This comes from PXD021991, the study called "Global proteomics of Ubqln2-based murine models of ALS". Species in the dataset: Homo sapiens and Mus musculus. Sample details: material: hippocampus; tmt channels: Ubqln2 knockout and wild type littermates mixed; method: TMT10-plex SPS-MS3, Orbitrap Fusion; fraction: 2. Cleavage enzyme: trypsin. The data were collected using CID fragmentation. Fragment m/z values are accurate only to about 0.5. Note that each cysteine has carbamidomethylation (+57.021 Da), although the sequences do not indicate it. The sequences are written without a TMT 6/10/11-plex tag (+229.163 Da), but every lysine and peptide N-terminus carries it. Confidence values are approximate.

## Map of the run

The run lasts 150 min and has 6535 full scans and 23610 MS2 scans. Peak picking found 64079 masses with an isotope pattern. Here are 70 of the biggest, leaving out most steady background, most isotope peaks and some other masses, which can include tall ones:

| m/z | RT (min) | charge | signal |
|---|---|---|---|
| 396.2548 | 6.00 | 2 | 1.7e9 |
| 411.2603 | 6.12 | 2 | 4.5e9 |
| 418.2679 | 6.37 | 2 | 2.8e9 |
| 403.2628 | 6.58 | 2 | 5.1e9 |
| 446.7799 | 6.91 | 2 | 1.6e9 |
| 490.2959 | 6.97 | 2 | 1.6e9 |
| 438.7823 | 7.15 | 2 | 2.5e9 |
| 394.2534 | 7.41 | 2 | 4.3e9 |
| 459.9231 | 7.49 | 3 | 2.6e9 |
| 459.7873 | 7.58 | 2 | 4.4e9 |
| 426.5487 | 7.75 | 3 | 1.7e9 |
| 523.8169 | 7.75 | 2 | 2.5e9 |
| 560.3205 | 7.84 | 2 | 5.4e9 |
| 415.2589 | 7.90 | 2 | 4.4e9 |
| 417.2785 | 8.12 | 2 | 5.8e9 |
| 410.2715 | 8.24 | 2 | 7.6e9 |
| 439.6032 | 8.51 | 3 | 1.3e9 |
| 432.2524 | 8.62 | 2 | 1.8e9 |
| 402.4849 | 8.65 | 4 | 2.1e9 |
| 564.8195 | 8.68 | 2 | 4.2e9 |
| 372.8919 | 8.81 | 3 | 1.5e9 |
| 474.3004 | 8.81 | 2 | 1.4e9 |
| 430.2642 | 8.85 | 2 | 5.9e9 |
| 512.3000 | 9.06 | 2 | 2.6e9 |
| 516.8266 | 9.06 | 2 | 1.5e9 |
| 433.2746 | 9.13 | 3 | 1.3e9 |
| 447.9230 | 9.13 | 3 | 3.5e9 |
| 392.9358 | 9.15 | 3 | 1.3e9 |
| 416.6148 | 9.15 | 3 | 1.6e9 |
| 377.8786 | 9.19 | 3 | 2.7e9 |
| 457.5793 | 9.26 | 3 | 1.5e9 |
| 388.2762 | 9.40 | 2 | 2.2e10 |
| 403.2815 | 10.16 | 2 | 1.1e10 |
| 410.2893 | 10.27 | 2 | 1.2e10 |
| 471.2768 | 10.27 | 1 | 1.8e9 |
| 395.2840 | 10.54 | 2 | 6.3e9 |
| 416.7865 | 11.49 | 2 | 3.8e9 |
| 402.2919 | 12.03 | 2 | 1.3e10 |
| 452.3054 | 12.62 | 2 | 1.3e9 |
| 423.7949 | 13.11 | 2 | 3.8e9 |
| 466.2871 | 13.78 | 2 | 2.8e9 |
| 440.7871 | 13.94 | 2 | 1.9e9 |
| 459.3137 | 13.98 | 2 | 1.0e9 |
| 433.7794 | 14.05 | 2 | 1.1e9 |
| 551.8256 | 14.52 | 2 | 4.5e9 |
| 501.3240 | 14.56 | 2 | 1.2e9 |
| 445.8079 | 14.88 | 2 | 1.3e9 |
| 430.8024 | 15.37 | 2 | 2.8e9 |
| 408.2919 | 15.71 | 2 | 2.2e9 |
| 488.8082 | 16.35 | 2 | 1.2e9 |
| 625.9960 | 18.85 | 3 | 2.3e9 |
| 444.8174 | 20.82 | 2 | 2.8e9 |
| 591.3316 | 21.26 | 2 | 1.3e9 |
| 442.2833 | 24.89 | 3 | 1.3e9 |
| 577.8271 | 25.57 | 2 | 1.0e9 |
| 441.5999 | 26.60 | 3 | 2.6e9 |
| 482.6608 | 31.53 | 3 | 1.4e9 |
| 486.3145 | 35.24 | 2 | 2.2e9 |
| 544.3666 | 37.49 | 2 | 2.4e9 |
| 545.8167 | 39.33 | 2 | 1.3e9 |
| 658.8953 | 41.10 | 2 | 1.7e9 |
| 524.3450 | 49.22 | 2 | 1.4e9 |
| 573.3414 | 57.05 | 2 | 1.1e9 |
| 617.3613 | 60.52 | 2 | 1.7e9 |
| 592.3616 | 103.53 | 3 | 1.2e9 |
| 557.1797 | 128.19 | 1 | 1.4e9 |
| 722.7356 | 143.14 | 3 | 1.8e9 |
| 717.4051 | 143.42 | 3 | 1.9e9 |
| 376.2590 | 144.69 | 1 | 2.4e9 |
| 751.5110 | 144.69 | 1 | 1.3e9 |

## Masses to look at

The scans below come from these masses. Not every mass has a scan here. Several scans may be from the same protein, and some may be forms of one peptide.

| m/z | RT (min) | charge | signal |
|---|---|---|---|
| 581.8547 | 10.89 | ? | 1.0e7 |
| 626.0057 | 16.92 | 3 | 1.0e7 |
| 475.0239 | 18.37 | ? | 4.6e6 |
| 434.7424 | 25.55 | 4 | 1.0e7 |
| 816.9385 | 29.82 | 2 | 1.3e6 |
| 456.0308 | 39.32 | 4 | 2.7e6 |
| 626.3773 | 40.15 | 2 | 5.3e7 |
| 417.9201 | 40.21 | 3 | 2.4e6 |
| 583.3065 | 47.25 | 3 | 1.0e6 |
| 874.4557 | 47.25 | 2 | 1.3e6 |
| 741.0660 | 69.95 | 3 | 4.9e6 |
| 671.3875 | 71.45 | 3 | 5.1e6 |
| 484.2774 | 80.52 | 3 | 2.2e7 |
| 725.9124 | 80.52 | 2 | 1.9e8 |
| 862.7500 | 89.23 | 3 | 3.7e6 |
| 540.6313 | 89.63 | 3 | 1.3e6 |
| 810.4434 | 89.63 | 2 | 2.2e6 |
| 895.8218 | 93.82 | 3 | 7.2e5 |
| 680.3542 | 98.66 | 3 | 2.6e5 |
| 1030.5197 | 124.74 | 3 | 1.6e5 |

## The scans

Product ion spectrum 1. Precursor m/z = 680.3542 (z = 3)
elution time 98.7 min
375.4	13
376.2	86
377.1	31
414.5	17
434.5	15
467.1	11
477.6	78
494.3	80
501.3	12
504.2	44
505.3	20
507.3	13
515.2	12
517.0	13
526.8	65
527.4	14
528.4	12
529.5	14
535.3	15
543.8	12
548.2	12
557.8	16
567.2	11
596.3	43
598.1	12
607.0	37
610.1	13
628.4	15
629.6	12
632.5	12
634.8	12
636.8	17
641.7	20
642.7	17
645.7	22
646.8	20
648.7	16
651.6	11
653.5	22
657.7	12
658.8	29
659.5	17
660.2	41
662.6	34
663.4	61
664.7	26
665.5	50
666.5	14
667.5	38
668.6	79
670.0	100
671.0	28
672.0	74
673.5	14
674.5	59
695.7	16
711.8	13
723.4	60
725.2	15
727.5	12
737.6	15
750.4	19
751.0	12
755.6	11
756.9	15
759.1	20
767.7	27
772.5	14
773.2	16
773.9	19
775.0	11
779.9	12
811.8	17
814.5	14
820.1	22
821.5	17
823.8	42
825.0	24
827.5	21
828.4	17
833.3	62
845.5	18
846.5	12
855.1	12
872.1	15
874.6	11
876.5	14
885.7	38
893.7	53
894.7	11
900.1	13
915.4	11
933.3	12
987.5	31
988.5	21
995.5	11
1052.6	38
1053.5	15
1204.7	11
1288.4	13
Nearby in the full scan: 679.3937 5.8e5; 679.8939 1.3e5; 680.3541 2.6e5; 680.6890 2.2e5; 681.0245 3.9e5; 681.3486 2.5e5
Labelled peaks:
376.2: y1
477.6: b7^2+
494.3: y5^2+
504.2: y2
505.3: y2 13C
526.8: b8^2+
543.8: y6^2+
607.0: b9^2+
636.8: y8^2+
667.5: y3
674.5: precursor-H2O^3+
827.5: y4
987.5: y5
988.5: y5 13C
1052.6: b8
1053.5: b8 13C
Rank 1: FPPVPDAVCCYQK (prob. 99%)
Source protein: E3 ubiquitin-protein ligase TTC3 (Ttc3, O88196)

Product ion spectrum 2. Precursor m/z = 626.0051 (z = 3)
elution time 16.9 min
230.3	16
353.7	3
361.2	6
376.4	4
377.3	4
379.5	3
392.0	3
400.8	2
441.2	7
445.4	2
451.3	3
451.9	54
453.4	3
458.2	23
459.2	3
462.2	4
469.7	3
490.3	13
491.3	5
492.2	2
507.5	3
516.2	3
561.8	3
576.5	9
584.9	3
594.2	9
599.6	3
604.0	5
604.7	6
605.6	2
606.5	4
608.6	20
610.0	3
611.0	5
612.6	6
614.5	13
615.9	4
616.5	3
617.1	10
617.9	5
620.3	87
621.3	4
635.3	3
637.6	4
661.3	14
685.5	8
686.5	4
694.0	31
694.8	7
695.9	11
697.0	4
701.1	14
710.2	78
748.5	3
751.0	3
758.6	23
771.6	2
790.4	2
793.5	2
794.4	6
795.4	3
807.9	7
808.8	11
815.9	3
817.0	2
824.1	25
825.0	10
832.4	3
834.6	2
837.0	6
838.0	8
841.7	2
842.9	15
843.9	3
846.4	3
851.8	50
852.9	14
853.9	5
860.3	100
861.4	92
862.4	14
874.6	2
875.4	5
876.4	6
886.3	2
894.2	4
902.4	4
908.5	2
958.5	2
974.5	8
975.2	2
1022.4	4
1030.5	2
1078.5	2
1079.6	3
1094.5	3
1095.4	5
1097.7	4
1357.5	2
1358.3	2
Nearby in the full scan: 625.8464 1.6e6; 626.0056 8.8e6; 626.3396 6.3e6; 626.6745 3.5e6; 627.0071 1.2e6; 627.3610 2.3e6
Labelled peaks:
451.9: y6^2+
458.2: y4
459.2: y4 13C
490.3: b2
491.3: b2 13C
576.5: a3
608.6: y9^2+
620.3: precursor-H2O^3+
661.3: b4
694.0: y11^2+
701.1: b9-H2O^2+
710.2: b9^2+
758.6: y12^2+ or b10^2+
842.9: b12-H2O^2+ or b12-NH3^2+
851.8: b12^2+
974.5: b7
Rank 1: MENGPSESKPVSR (prob. 99%)
Source protein: DmX-like protein 2 (Dmxl2, Q8BPN8)

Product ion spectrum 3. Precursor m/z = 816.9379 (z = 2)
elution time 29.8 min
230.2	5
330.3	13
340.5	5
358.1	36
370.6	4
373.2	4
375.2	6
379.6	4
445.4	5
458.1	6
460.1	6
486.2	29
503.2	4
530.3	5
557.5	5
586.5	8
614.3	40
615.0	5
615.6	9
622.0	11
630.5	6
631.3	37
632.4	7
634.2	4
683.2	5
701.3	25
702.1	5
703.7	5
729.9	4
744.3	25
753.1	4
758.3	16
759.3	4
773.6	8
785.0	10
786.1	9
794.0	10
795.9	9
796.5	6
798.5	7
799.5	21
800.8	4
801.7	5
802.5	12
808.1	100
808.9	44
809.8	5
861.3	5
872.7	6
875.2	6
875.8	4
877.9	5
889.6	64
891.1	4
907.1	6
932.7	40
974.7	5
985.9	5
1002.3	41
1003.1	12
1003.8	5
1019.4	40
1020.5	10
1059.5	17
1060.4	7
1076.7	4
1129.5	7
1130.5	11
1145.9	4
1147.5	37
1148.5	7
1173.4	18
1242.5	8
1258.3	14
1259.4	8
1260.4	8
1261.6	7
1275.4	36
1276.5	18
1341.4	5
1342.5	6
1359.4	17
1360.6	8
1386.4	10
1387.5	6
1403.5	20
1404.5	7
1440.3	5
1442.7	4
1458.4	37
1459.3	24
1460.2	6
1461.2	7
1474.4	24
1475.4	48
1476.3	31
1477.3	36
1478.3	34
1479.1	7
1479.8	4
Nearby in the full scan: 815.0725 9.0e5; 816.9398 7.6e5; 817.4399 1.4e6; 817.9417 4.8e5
Labelled peaks:
358.1: b1
373.2: y3
460.1: y4
486.2: b2
614.3: b3
631.3: y6
632.4: y6 13C
683.2: b4-H2O
701.3: b4
744.3: y7
758.3: b5
759.3: b5 13C
808.1: precursor-H2O^2+
1002.3: b7
1019.4: y10
1020.5: y10 13C
1059.5: b8
1060.4: b8 13C
1129.5: y11-H2O
1130.5: y11-NH3
1147.5: y11
1148.5: y11 13C
1173.4: b9
1242.5: b10-H2O
1275.4: y12
1276.5: y12 13C
1342.5: b11-NH3
Rank 1: QQQSGMLGNSVVR (prob. 99%)
Source protein: Dedicator of cytokinesis protein 9 (Dock9, Q8BIK4)

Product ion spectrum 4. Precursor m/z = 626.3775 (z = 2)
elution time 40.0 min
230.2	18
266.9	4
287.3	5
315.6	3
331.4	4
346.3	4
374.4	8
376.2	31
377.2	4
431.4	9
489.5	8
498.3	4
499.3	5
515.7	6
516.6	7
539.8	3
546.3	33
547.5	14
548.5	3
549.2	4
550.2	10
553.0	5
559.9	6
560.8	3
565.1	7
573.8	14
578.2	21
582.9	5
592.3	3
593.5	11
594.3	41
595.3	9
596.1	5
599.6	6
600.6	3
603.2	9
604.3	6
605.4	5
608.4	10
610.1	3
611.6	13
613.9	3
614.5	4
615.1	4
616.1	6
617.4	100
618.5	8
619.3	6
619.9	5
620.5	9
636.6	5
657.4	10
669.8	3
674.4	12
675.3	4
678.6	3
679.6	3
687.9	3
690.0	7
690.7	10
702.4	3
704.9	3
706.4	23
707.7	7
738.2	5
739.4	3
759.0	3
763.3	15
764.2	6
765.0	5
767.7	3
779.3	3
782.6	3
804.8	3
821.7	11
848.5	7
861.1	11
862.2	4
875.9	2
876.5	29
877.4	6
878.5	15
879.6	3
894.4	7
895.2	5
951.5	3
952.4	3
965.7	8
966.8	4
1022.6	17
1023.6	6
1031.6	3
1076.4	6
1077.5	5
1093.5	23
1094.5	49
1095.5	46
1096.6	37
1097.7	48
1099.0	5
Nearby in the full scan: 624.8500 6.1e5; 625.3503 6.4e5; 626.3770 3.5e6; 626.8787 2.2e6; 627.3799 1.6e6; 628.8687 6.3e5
Labelled peaks:
376.2: y1
377.2: y1 13C
546.3: y3
547.5: y3 13C
578.2: b4
617.4: precursor-H2O^2+
657.4: y4-NH3
674.4: y4
675.3: y4 13C
706.4: b5
763.3: b6
764.2: b6 13C
821.7: y5
876.5: b7
877.4: b7 13C
878.5: y6
879.6: y6 13C
Rank 1: GSGFQGLK (prob. 99%)
Source protein: Inactive dipeptidyl peptidase 10 (Dpp10, Q6NXK7)

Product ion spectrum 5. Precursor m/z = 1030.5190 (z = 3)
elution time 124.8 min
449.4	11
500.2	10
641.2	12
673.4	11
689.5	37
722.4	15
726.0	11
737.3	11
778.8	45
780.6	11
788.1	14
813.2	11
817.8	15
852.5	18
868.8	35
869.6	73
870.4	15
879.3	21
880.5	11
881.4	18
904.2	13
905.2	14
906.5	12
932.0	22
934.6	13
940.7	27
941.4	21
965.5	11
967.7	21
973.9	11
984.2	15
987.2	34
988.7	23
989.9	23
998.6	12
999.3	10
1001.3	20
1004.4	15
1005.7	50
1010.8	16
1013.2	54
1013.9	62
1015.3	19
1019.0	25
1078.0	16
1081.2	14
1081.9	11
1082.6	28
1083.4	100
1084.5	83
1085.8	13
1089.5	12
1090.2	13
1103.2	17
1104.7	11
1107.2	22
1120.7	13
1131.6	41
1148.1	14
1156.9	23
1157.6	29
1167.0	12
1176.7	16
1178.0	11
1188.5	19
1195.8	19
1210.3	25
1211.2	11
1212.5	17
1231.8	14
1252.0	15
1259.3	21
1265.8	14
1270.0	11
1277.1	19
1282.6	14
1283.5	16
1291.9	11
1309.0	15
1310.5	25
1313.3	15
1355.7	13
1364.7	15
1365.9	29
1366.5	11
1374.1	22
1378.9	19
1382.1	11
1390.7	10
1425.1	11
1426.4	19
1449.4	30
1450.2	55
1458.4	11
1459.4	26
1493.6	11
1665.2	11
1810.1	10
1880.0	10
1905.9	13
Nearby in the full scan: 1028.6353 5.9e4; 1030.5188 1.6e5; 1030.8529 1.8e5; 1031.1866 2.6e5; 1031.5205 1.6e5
Labelled peaks:
868.8: b14^2+
879.3: y8
880.5: y8 13C
967.7: b7
1004.4: y19^2+ or b17^2+
1082.6: b8
1083.4: y10
1084.5: y10 13C
1156.9: b20^2+
1282.6: y12
1449.4: b26-H2O^2+
1458.4: b26^2+
Rank 1: VLEPLDADPETQQAAAQGFTGCLSSVR (prob. 90%)
Source protein: Contactin associated protein-like 3 (Cntnap3, E9PY62)

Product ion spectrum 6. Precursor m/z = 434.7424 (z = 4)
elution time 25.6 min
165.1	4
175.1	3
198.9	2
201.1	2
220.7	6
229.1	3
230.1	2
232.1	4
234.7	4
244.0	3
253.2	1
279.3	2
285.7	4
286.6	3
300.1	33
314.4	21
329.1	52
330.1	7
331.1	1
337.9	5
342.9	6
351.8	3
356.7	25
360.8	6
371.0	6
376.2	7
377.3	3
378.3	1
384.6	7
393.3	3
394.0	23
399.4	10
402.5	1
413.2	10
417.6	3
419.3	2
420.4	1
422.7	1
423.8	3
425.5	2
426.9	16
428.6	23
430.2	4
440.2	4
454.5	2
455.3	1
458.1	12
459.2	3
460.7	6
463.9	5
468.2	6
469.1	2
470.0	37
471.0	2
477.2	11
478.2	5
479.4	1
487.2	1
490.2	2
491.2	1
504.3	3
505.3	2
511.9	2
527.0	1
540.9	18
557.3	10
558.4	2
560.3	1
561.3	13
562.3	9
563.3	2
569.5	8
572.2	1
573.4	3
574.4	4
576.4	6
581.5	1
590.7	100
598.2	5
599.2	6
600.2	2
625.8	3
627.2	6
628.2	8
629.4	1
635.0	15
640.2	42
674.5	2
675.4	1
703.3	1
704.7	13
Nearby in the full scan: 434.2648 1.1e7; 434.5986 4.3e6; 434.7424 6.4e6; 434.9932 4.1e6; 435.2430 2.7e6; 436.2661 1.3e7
Labelled peaks:
175.1: y1
232.1: y2
300.1: b3^2+
329.1: y3
394.0: b8^3+
426.9: b9^3+ or b5-H2O^2+
458.1: y4
459.2: y4 13C
468.2: b2
469.1: b2 13C
470.0: b10^3+
540.9: b7^2+
557.3: y5
558.4: y5 13C
569.5: y10^2+
590.7: b8^2+
599.2: b3
600.2: b3 13C
635.0: y11^2+
640.2: b9^2+
704.7: b10^2+
Rank 1: THMDRPLVVEPGR (prob. 99%)
Source protein: Voltage-dependent N-type calcium channel subunit alpha-1B (Cacna1b, O55017)

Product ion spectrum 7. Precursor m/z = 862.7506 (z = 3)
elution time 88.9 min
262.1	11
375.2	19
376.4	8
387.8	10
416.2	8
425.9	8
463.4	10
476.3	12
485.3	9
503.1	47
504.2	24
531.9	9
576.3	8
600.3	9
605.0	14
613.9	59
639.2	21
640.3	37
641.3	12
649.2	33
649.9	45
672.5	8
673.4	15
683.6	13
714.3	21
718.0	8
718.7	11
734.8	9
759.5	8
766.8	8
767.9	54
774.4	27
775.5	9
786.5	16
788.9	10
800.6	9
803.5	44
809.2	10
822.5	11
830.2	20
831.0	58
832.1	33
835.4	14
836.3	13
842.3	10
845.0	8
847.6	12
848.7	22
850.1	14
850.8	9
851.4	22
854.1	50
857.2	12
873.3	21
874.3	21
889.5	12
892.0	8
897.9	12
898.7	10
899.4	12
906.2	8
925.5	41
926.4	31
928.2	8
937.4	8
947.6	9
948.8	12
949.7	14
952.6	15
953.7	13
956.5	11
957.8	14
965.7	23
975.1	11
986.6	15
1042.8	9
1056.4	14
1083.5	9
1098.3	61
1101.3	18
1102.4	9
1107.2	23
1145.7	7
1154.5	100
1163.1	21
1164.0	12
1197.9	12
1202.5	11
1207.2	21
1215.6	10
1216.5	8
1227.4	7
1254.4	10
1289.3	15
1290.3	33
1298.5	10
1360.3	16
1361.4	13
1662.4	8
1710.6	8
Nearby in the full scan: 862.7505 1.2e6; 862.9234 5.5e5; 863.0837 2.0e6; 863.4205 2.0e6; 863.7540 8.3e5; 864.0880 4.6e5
Labelled peaks:
262.1: y2
375.2: y3
416.2: b2
476.3: y4
503.1: b3
600.3: b4
613.9: b12^2+
639.2: y5
640.3: b13-H2O^2+
649.2: b13^2+
672.5: y12-NH3^2+
714.3: b6
786.5: y6
831.0: y15^2+
873.3: y7
892.0: b18-H2O^2+
925.5: b9
937.4: y18^2+
986.6: y8
1042.8: y21^2+
1056.4: b20^2+
1101.3: y9
1102.4: y9 13C
1163.1: b22^2+
1202.5: y10
Rank 1: DASPGGPGGPGFASTDISM(+15.99)YTLSR (prob. 99%)
Source protein: Voltage-dependent calcium channel gamma-8 subunit (Cacng8, Q8VHW2)

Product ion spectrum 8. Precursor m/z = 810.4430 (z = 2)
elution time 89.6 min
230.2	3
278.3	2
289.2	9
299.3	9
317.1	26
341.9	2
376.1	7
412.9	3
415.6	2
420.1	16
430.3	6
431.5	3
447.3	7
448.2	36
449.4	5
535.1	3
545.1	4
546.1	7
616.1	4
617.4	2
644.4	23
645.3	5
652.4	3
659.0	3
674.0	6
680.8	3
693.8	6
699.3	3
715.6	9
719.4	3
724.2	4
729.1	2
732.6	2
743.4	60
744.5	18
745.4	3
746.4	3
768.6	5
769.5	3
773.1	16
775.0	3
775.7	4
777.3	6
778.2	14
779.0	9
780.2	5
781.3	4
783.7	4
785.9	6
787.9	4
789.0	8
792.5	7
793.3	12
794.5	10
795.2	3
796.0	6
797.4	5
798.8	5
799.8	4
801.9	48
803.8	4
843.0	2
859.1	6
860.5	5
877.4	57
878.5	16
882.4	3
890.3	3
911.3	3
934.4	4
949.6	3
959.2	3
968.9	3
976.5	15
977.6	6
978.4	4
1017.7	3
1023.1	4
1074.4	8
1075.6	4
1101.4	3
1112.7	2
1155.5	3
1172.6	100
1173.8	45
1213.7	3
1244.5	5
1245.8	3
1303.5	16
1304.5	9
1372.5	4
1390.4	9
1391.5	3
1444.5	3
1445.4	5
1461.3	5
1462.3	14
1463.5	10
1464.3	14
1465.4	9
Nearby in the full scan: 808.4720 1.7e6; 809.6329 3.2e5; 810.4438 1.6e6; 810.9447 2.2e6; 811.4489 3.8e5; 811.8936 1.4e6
Labelled peaks:
289.2: y2 or a1
317.1: b1
376.1: y3
420.1: a2
447.3: y4
448.2: b2
644.4: b4
645.3: b4 13C
652.4: y12^2+
715.6: a5
743.4: b5
744.5: b5 13C
877.4: y8
878.5: y8 13C
976.5: y9
977.6: y9 13C
1172.6: y11
1173.8: y11 13C
Rank 1: SMPVVPSFVASNR (prob. 99%)
Source protein: E3 ubiquitin-protein ligase TTC3 (Ttc3, O88196)

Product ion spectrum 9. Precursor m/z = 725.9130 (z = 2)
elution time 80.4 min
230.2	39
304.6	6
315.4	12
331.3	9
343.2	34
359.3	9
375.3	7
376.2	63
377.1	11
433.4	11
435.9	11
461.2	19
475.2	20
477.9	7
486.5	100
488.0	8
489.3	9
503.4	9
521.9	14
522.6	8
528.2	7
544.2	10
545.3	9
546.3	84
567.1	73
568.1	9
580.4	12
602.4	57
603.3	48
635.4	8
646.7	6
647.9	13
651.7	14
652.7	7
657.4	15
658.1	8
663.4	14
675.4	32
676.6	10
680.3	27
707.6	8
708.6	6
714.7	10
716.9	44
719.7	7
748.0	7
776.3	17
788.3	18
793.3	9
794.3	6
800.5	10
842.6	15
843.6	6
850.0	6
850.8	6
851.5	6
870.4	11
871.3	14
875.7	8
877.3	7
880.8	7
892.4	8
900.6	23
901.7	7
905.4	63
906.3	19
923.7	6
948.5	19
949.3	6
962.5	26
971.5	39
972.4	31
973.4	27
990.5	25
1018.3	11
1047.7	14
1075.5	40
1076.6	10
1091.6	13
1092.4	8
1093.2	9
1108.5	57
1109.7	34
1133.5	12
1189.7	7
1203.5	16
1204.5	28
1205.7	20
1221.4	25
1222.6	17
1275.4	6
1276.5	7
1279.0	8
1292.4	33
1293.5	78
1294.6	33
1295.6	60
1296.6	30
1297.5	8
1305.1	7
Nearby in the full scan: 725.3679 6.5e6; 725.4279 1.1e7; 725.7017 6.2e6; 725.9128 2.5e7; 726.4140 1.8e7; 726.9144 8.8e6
Labelled peaks:
343.2: b1
376.2: y1
377.1: y1 13C
475.2: a2
489.3: y2
503.4: b2
546.3: y3
657.4: y4-H2O
663.4: b3
675.4: y4
676.6: y4 13C
716.9: precursor-H2O^2+
776.3: b4
788.3: y5
877.3: a5
905.4: b5
906.3: b5 13C
948.5: y6
949.3: y6 13C
962.5: b6
1075.5: b7
1076.6: b7 13C
1108.5: y7
Rank 1: ICCLEGLK (prob. 99%)
Source protein: Voltage-dependent calcium channel gamma-8 subunit (Cacng8, Q8VHW2)

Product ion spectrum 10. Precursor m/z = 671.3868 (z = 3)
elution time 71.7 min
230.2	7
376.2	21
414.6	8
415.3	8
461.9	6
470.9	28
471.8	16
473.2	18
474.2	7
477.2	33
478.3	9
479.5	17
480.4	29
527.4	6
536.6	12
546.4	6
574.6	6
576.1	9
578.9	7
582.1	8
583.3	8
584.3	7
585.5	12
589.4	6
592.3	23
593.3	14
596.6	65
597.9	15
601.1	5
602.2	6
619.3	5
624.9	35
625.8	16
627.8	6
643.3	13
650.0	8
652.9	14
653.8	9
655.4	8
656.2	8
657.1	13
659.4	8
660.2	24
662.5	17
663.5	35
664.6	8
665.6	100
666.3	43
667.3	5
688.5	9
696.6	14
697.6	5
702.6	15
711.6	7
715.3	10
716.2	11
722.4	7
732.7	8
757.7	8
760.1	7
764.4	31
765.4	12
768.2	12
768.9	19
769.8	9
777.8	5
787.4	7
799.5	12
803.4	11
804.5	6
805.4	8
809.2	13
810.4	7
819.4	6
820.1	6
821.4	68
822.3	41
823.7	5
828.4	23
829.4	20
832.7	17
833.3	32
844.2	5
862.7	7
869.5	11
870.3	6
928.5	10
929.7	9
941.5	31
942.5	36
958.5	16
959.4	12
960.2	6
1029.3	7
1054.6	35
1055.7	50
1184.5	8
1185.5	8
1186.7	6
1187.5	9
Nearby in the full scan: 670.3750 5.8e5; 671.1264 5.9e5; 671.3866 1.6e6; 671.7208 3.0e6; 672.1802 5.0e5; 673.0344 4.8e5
Labelled peaks:
376.2: y1
477.2: y2
478.3: y2 13C
592.3: y3
596.6: b8^2+
602.2: b3
624.9: b9^2+
663.5: y4
664.6: y4 13C
665.6: precursor-H2O^3+
715.3: b4
764.4: y5
765.4: y5 13C
768.9: b12^2+
803.4: y6-H2O
804.5: y6-H2O 13C
821.4: y6
822.3: y6 13C
828.4: b5
941.5: b6
958.5: y7
959.4: y7 13C
1054.6: b7
1184.5: y9
1185.5: y9 13C
Rank 1: EENILIIHGTADTK (prob. 50%); or EENLLIIHGTADTK (prob. 50%)
The I/L forms fit the peaks equally well.
Source protein: Inactive dipeptidyl peptidase 10 (Dpp10, Q6NXK7)

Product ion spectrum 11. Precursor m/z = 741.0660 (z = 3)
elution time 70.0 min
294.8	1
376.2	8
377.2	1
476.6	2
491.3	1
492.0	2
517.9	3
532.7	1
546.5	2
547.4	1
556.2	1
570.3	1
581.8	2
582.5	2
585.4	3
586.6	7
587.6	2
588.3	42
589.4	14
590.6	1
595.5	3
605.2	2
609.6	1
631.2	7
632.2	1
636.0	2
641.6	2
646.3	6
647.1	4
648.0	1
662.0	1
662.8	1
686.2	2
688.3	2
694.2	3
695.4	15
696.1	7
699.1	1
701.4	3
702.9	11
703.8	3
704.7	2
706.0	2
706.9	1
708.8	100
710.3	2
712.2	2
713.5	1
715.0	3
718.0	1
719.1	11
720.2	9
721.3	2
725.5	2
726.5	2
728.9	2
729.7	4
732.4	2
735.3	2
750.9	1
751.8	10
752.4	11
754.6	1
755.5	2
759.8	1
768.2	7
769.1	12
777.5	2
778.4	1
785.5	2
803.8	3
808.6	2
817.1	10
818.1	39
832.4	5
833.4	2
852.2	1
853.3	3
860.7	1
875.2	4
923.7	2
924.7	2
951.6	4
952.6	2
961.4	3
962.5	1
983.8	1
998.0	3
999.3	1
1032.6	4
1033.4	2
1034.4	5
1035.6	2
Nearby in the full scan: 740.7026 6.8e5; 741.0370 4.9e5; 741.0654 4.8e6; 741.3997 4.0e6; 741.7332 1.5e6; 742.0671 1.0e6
Labelled peaks:
376.2: y1
377.2: y1 13C
546.5: b8-H3PO4^2+
585.4: y8^2+
588.3: y3
589.4: y3 13C
595.5: b8^2+
646.3: b10-H3PO4^2+
695.4: b10^2+
701.4: y4-H2O
702.9: b11-H3PO4^2+
708.8: precursor-H3PO4^3+
719.1: y4
751.8: b11^2+
817.1: b13-H3PO4^2+
832.4: y5
833.4: y5 13C
951.6: b6
952.6: b6 13C
961.4: y6
962.5: y6 13C
1032.6: y7
1033.4: y7 13C
Rank 1: RS(+79.97)SVLVTHAELMPDK (prob. 50%); or RSS(+79.97)VLVTHAELMPDK (prob. 35%); or RSSVLVT(+79.97)HAELMPDK (prob. 5%)
Too few site-determining ions to place the modification firmly.
Source protein: DmX-like protein 2 (Dmxl2, Q8BPN8)

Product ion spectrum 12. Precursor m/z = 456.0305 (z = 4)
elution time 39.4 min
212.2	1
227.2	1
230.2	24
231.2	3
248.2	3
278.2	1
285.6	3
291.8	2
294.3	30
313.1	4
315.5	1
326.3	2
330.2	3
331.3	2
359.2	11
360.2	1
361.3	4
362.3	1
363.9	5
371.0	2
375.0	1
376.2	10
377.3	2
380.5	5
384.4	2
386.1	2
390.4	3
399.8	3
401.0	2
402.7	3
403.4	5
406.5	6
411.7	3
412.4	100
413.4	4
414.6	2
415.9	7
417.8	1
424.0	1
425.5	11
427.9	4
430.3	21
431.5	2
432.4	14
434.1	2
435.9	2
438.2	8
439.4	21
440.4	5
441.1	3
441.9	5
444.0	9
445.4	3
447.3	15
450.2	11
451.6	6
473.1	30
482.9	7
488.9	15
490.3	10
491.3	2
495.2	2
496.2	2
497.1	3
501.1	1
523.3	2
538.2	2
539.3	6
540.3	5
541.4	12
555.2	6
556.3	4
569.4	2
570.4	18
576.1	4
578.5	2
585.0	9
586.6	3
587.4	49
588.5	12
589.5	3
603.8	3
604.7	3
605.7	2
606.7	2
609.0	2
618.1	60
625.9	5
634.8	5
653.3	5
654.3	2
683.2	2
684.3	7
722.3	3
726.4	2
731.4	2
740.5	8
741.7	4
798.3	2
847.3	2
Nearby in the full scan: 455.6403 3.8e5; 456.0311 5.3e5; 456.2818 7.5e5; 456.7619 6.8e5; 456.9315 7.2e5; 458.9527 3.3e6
Labelled peaks:
294.3: y3^2+
359.2: y1-NH3
360.2: y1-NH3 13C
376.2: y1
377.3: y1 13C
412.4: b6^3+
430.3: b5-H2O^2+
439.4: b5^2+
473.1: y4^2+
490.3: y2
491.3: y2 13C
541.4: y5^2+
570.4: y3-NH3
585.0: y6^2+
587.4: y3
588.5: y3 13C
618.1: b6^2+
653.3: b3
654.3: b3 13C
740.5: b4
741.7: b4 13C
Rank 1: YFISHKPNK (prob. 99%)
Source protein: PiggyBac transposable element-derived protein 5 (Pgbd5, D3YZI9)

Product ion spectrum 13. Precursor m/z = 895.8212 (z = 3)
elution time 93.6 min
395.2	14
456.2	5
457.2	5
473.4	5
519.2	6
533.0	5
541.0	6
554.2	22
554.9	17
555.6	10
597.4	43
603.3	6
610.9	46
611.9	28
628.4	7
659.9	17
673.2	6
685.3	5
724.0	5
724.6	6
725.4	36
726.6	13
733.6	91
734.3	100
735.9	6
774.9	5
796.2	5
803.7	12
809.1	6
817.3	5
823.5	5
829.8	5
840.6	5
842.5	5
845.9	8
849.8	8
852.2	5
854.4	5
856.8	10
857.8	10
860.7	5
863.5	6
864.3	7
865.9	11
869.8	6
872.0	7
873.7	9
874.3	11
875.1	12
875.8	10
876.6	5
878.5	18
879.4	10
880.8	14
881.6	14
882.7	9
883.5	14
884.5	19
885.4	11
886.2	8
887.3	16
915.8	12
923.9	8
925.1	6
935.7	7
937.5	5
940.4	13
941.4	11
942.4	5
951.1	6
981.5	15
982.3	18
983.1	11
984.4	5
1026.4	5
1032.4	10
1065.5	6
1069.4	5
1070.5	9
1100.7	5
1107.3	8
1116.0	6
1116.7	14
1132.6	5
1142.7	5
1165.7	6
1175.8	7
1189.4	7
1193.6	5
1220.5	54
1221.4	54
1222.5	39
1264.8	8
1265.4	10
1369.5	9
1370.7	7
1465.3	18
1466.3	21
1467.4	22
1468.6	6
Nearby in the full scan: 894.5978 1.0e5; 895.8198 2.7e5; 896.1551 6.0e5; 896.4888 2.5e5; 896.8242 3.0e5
Labelled peaks:
395.2: b3^2+
456.2: y4
554.2: b6^2+
610.9: b7^2+
725.4: y7
726.6: y7 13C
733.6: y14^2+
873.7: b12^2+
923.9: b13^2+
940.4: y9
981.5: b14^2+
1032.4: b5-H2O
1107.3: b6
1220.5: b7 or b19^2+
Rank 1: KSDCTGLPPSMLTNPATPLAR (prob. 99%)
Source protein: PiggyBac transposable element-derived protein 5 (Pgbd5, D3YZI9)

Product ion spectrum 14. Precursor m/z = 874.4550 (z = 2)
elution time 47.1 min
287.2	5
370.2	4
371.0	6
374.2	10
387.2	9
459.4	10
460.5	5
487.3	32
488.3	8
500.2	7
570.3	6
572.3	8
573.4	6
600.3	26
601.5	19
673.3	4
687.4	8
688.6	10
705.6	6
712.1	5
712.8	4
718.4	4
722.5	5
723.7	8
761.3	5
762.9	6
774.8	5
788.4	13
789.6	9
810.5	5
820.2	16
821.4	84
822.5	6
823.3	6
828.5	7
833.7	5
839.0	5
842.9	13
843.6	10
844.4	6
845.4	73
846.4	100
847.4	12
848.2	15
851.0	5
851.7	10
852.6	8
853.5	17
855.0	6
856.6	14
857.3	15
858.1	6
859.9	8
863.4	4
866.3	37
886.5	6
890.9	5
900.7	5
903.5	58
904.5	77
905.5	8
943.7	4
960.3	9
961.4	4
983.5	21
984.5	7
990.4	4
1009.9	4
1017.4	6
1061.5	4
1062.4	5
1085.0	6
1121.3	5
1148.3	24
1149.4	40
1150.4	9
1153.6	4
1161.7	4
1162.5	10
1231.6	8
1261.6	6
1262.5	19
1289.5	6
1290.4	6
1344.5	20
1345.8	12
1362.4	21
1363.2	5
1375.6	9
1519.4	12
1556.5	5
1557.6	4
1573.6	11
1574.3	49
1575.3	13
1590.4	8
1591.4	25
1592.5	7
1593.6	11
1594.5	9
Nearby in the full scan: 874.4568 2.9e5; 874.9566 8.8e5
Labelled peaks:
287.2: b1
370.2: y3-NH3
374.2: b2
387.2: y3
459.4: a3
487.3: b3
488.3: b3 13C
500.2: y4
570.3: y5-NH3
572.3: a4
600.3: b4
687.4: b5
788.4: b6
845.4: y8
866.3: precursor-NH3^2+
903.5: b7
960.3: y9
961.4: y9 13C
990.4: b8
1061.5: y10
1231.6: b11-NH3
1261.6: y12
1344.5: b12-NH3
Rank 1: GSLISTDSGNSLPDR (prob. 99%)
Source protein: Dedicator of cytokinesis protein 9 (Dock9, Q8BIK4)

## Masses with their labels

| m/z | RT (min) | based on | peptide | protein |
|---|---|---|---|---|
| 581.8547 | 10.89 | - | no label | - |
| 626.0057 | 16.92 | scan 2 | MENGPSESKPVSR | Dmxl2 |
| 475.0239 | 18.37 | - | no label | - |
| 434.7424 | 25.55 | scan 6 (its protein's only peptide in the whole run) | THMDRPLVVEPGR | Cacna1b (rests on one peptide) |
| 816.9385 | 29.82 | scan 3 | QQQSGMLGNSVVR | Dock9 |
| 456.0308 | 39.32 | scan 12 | YFISHKPNK | Pgbd5 |
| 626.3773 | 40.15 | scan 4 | GSGFQGLK | Dpp10 |
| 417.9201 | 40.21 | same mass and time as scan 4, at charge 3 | GSGFQGLK | Dpp10 |
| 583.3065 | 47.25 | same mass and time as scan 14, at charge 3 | GSLISTDSGNSLPDR | Dock9 |
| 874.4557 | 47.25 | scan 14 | GSLISTDSGNSLPDR | Dock9 |
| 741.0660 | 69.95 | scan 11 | RS(+79.97)SVLVTHAELMPDK (site uncertain) | Dmxl2 |
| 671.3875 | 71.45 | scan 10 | EENILIIHGTADTK (I or L uncertain) | Dpp10 |
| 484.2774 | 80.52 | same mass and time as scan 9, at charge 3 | ICCLEGLK | Cacng8 |
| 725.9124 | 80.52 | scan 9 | ICCLEGLK | Cacng8 |
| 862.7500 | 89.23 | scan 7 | DASPGGPGGPGFASTDISM(+15.99)YTLSR | Cacng8 |
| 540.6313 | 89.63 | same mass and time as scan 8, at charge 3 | SMPVVPSFVASNR | Ttc3 |
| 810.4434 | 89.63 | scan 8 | SMPVVPSFVASNR | Ttc3 |
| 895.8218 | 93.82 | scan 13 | KSDCTGLPPSMLTNPATPLAR | Pgbd5 |
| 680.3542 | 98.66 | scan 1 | FPPVPDAVCCYQK | Ttc3 |
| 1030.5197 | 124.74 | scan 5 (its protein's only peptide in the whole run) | VLEPLDADPETQQAAAQGFTGCLSSVR | Cntnap3 (rests on one peptide) |

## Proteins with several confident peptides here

- Scans 1 and 8: 2 peptides of E3 ubiquitin-protein ligase TTC3 (Ttc3, O88196). These scans cover residues 643-655 and 1348-1360 of its 1979 residues.
- Scans 2 and 11: 2 peptides of DmX-like protein 2 (Dmxl2, Q8BPN8). These scans cover residues 324-338 and 1930-1942 of its 3032 residues.
- Scans 3 and 14: 2 peptides of Dedicator of cytokinesis protein 9 (Dock9, Q8BIK4). These scans cover residues 1263-1277 and 1288-1300 of its 2055 residues.
- Scans 4 and 10: 2 peptides of Inactive dipeptidyl peptidase 10 (Dpp10, Q6NXK7). These scans cover residues 604-611 and 717-730 of its 797 residues.
- Scans 7 and 9: 2 peptides of Voltage-dependent calcium channel gamma-8 subunit (Cacng8, Q8VHW2). These scans cover residues 89-96 and 288-311 of its 423 residues.
- Scans 12 and 13: 2 peptides of PiggyBac transposable element-derived protein 5 (Pgbd5, D3YZI9). These scans cover residues 369-389 and 460-468 of its 523 residues.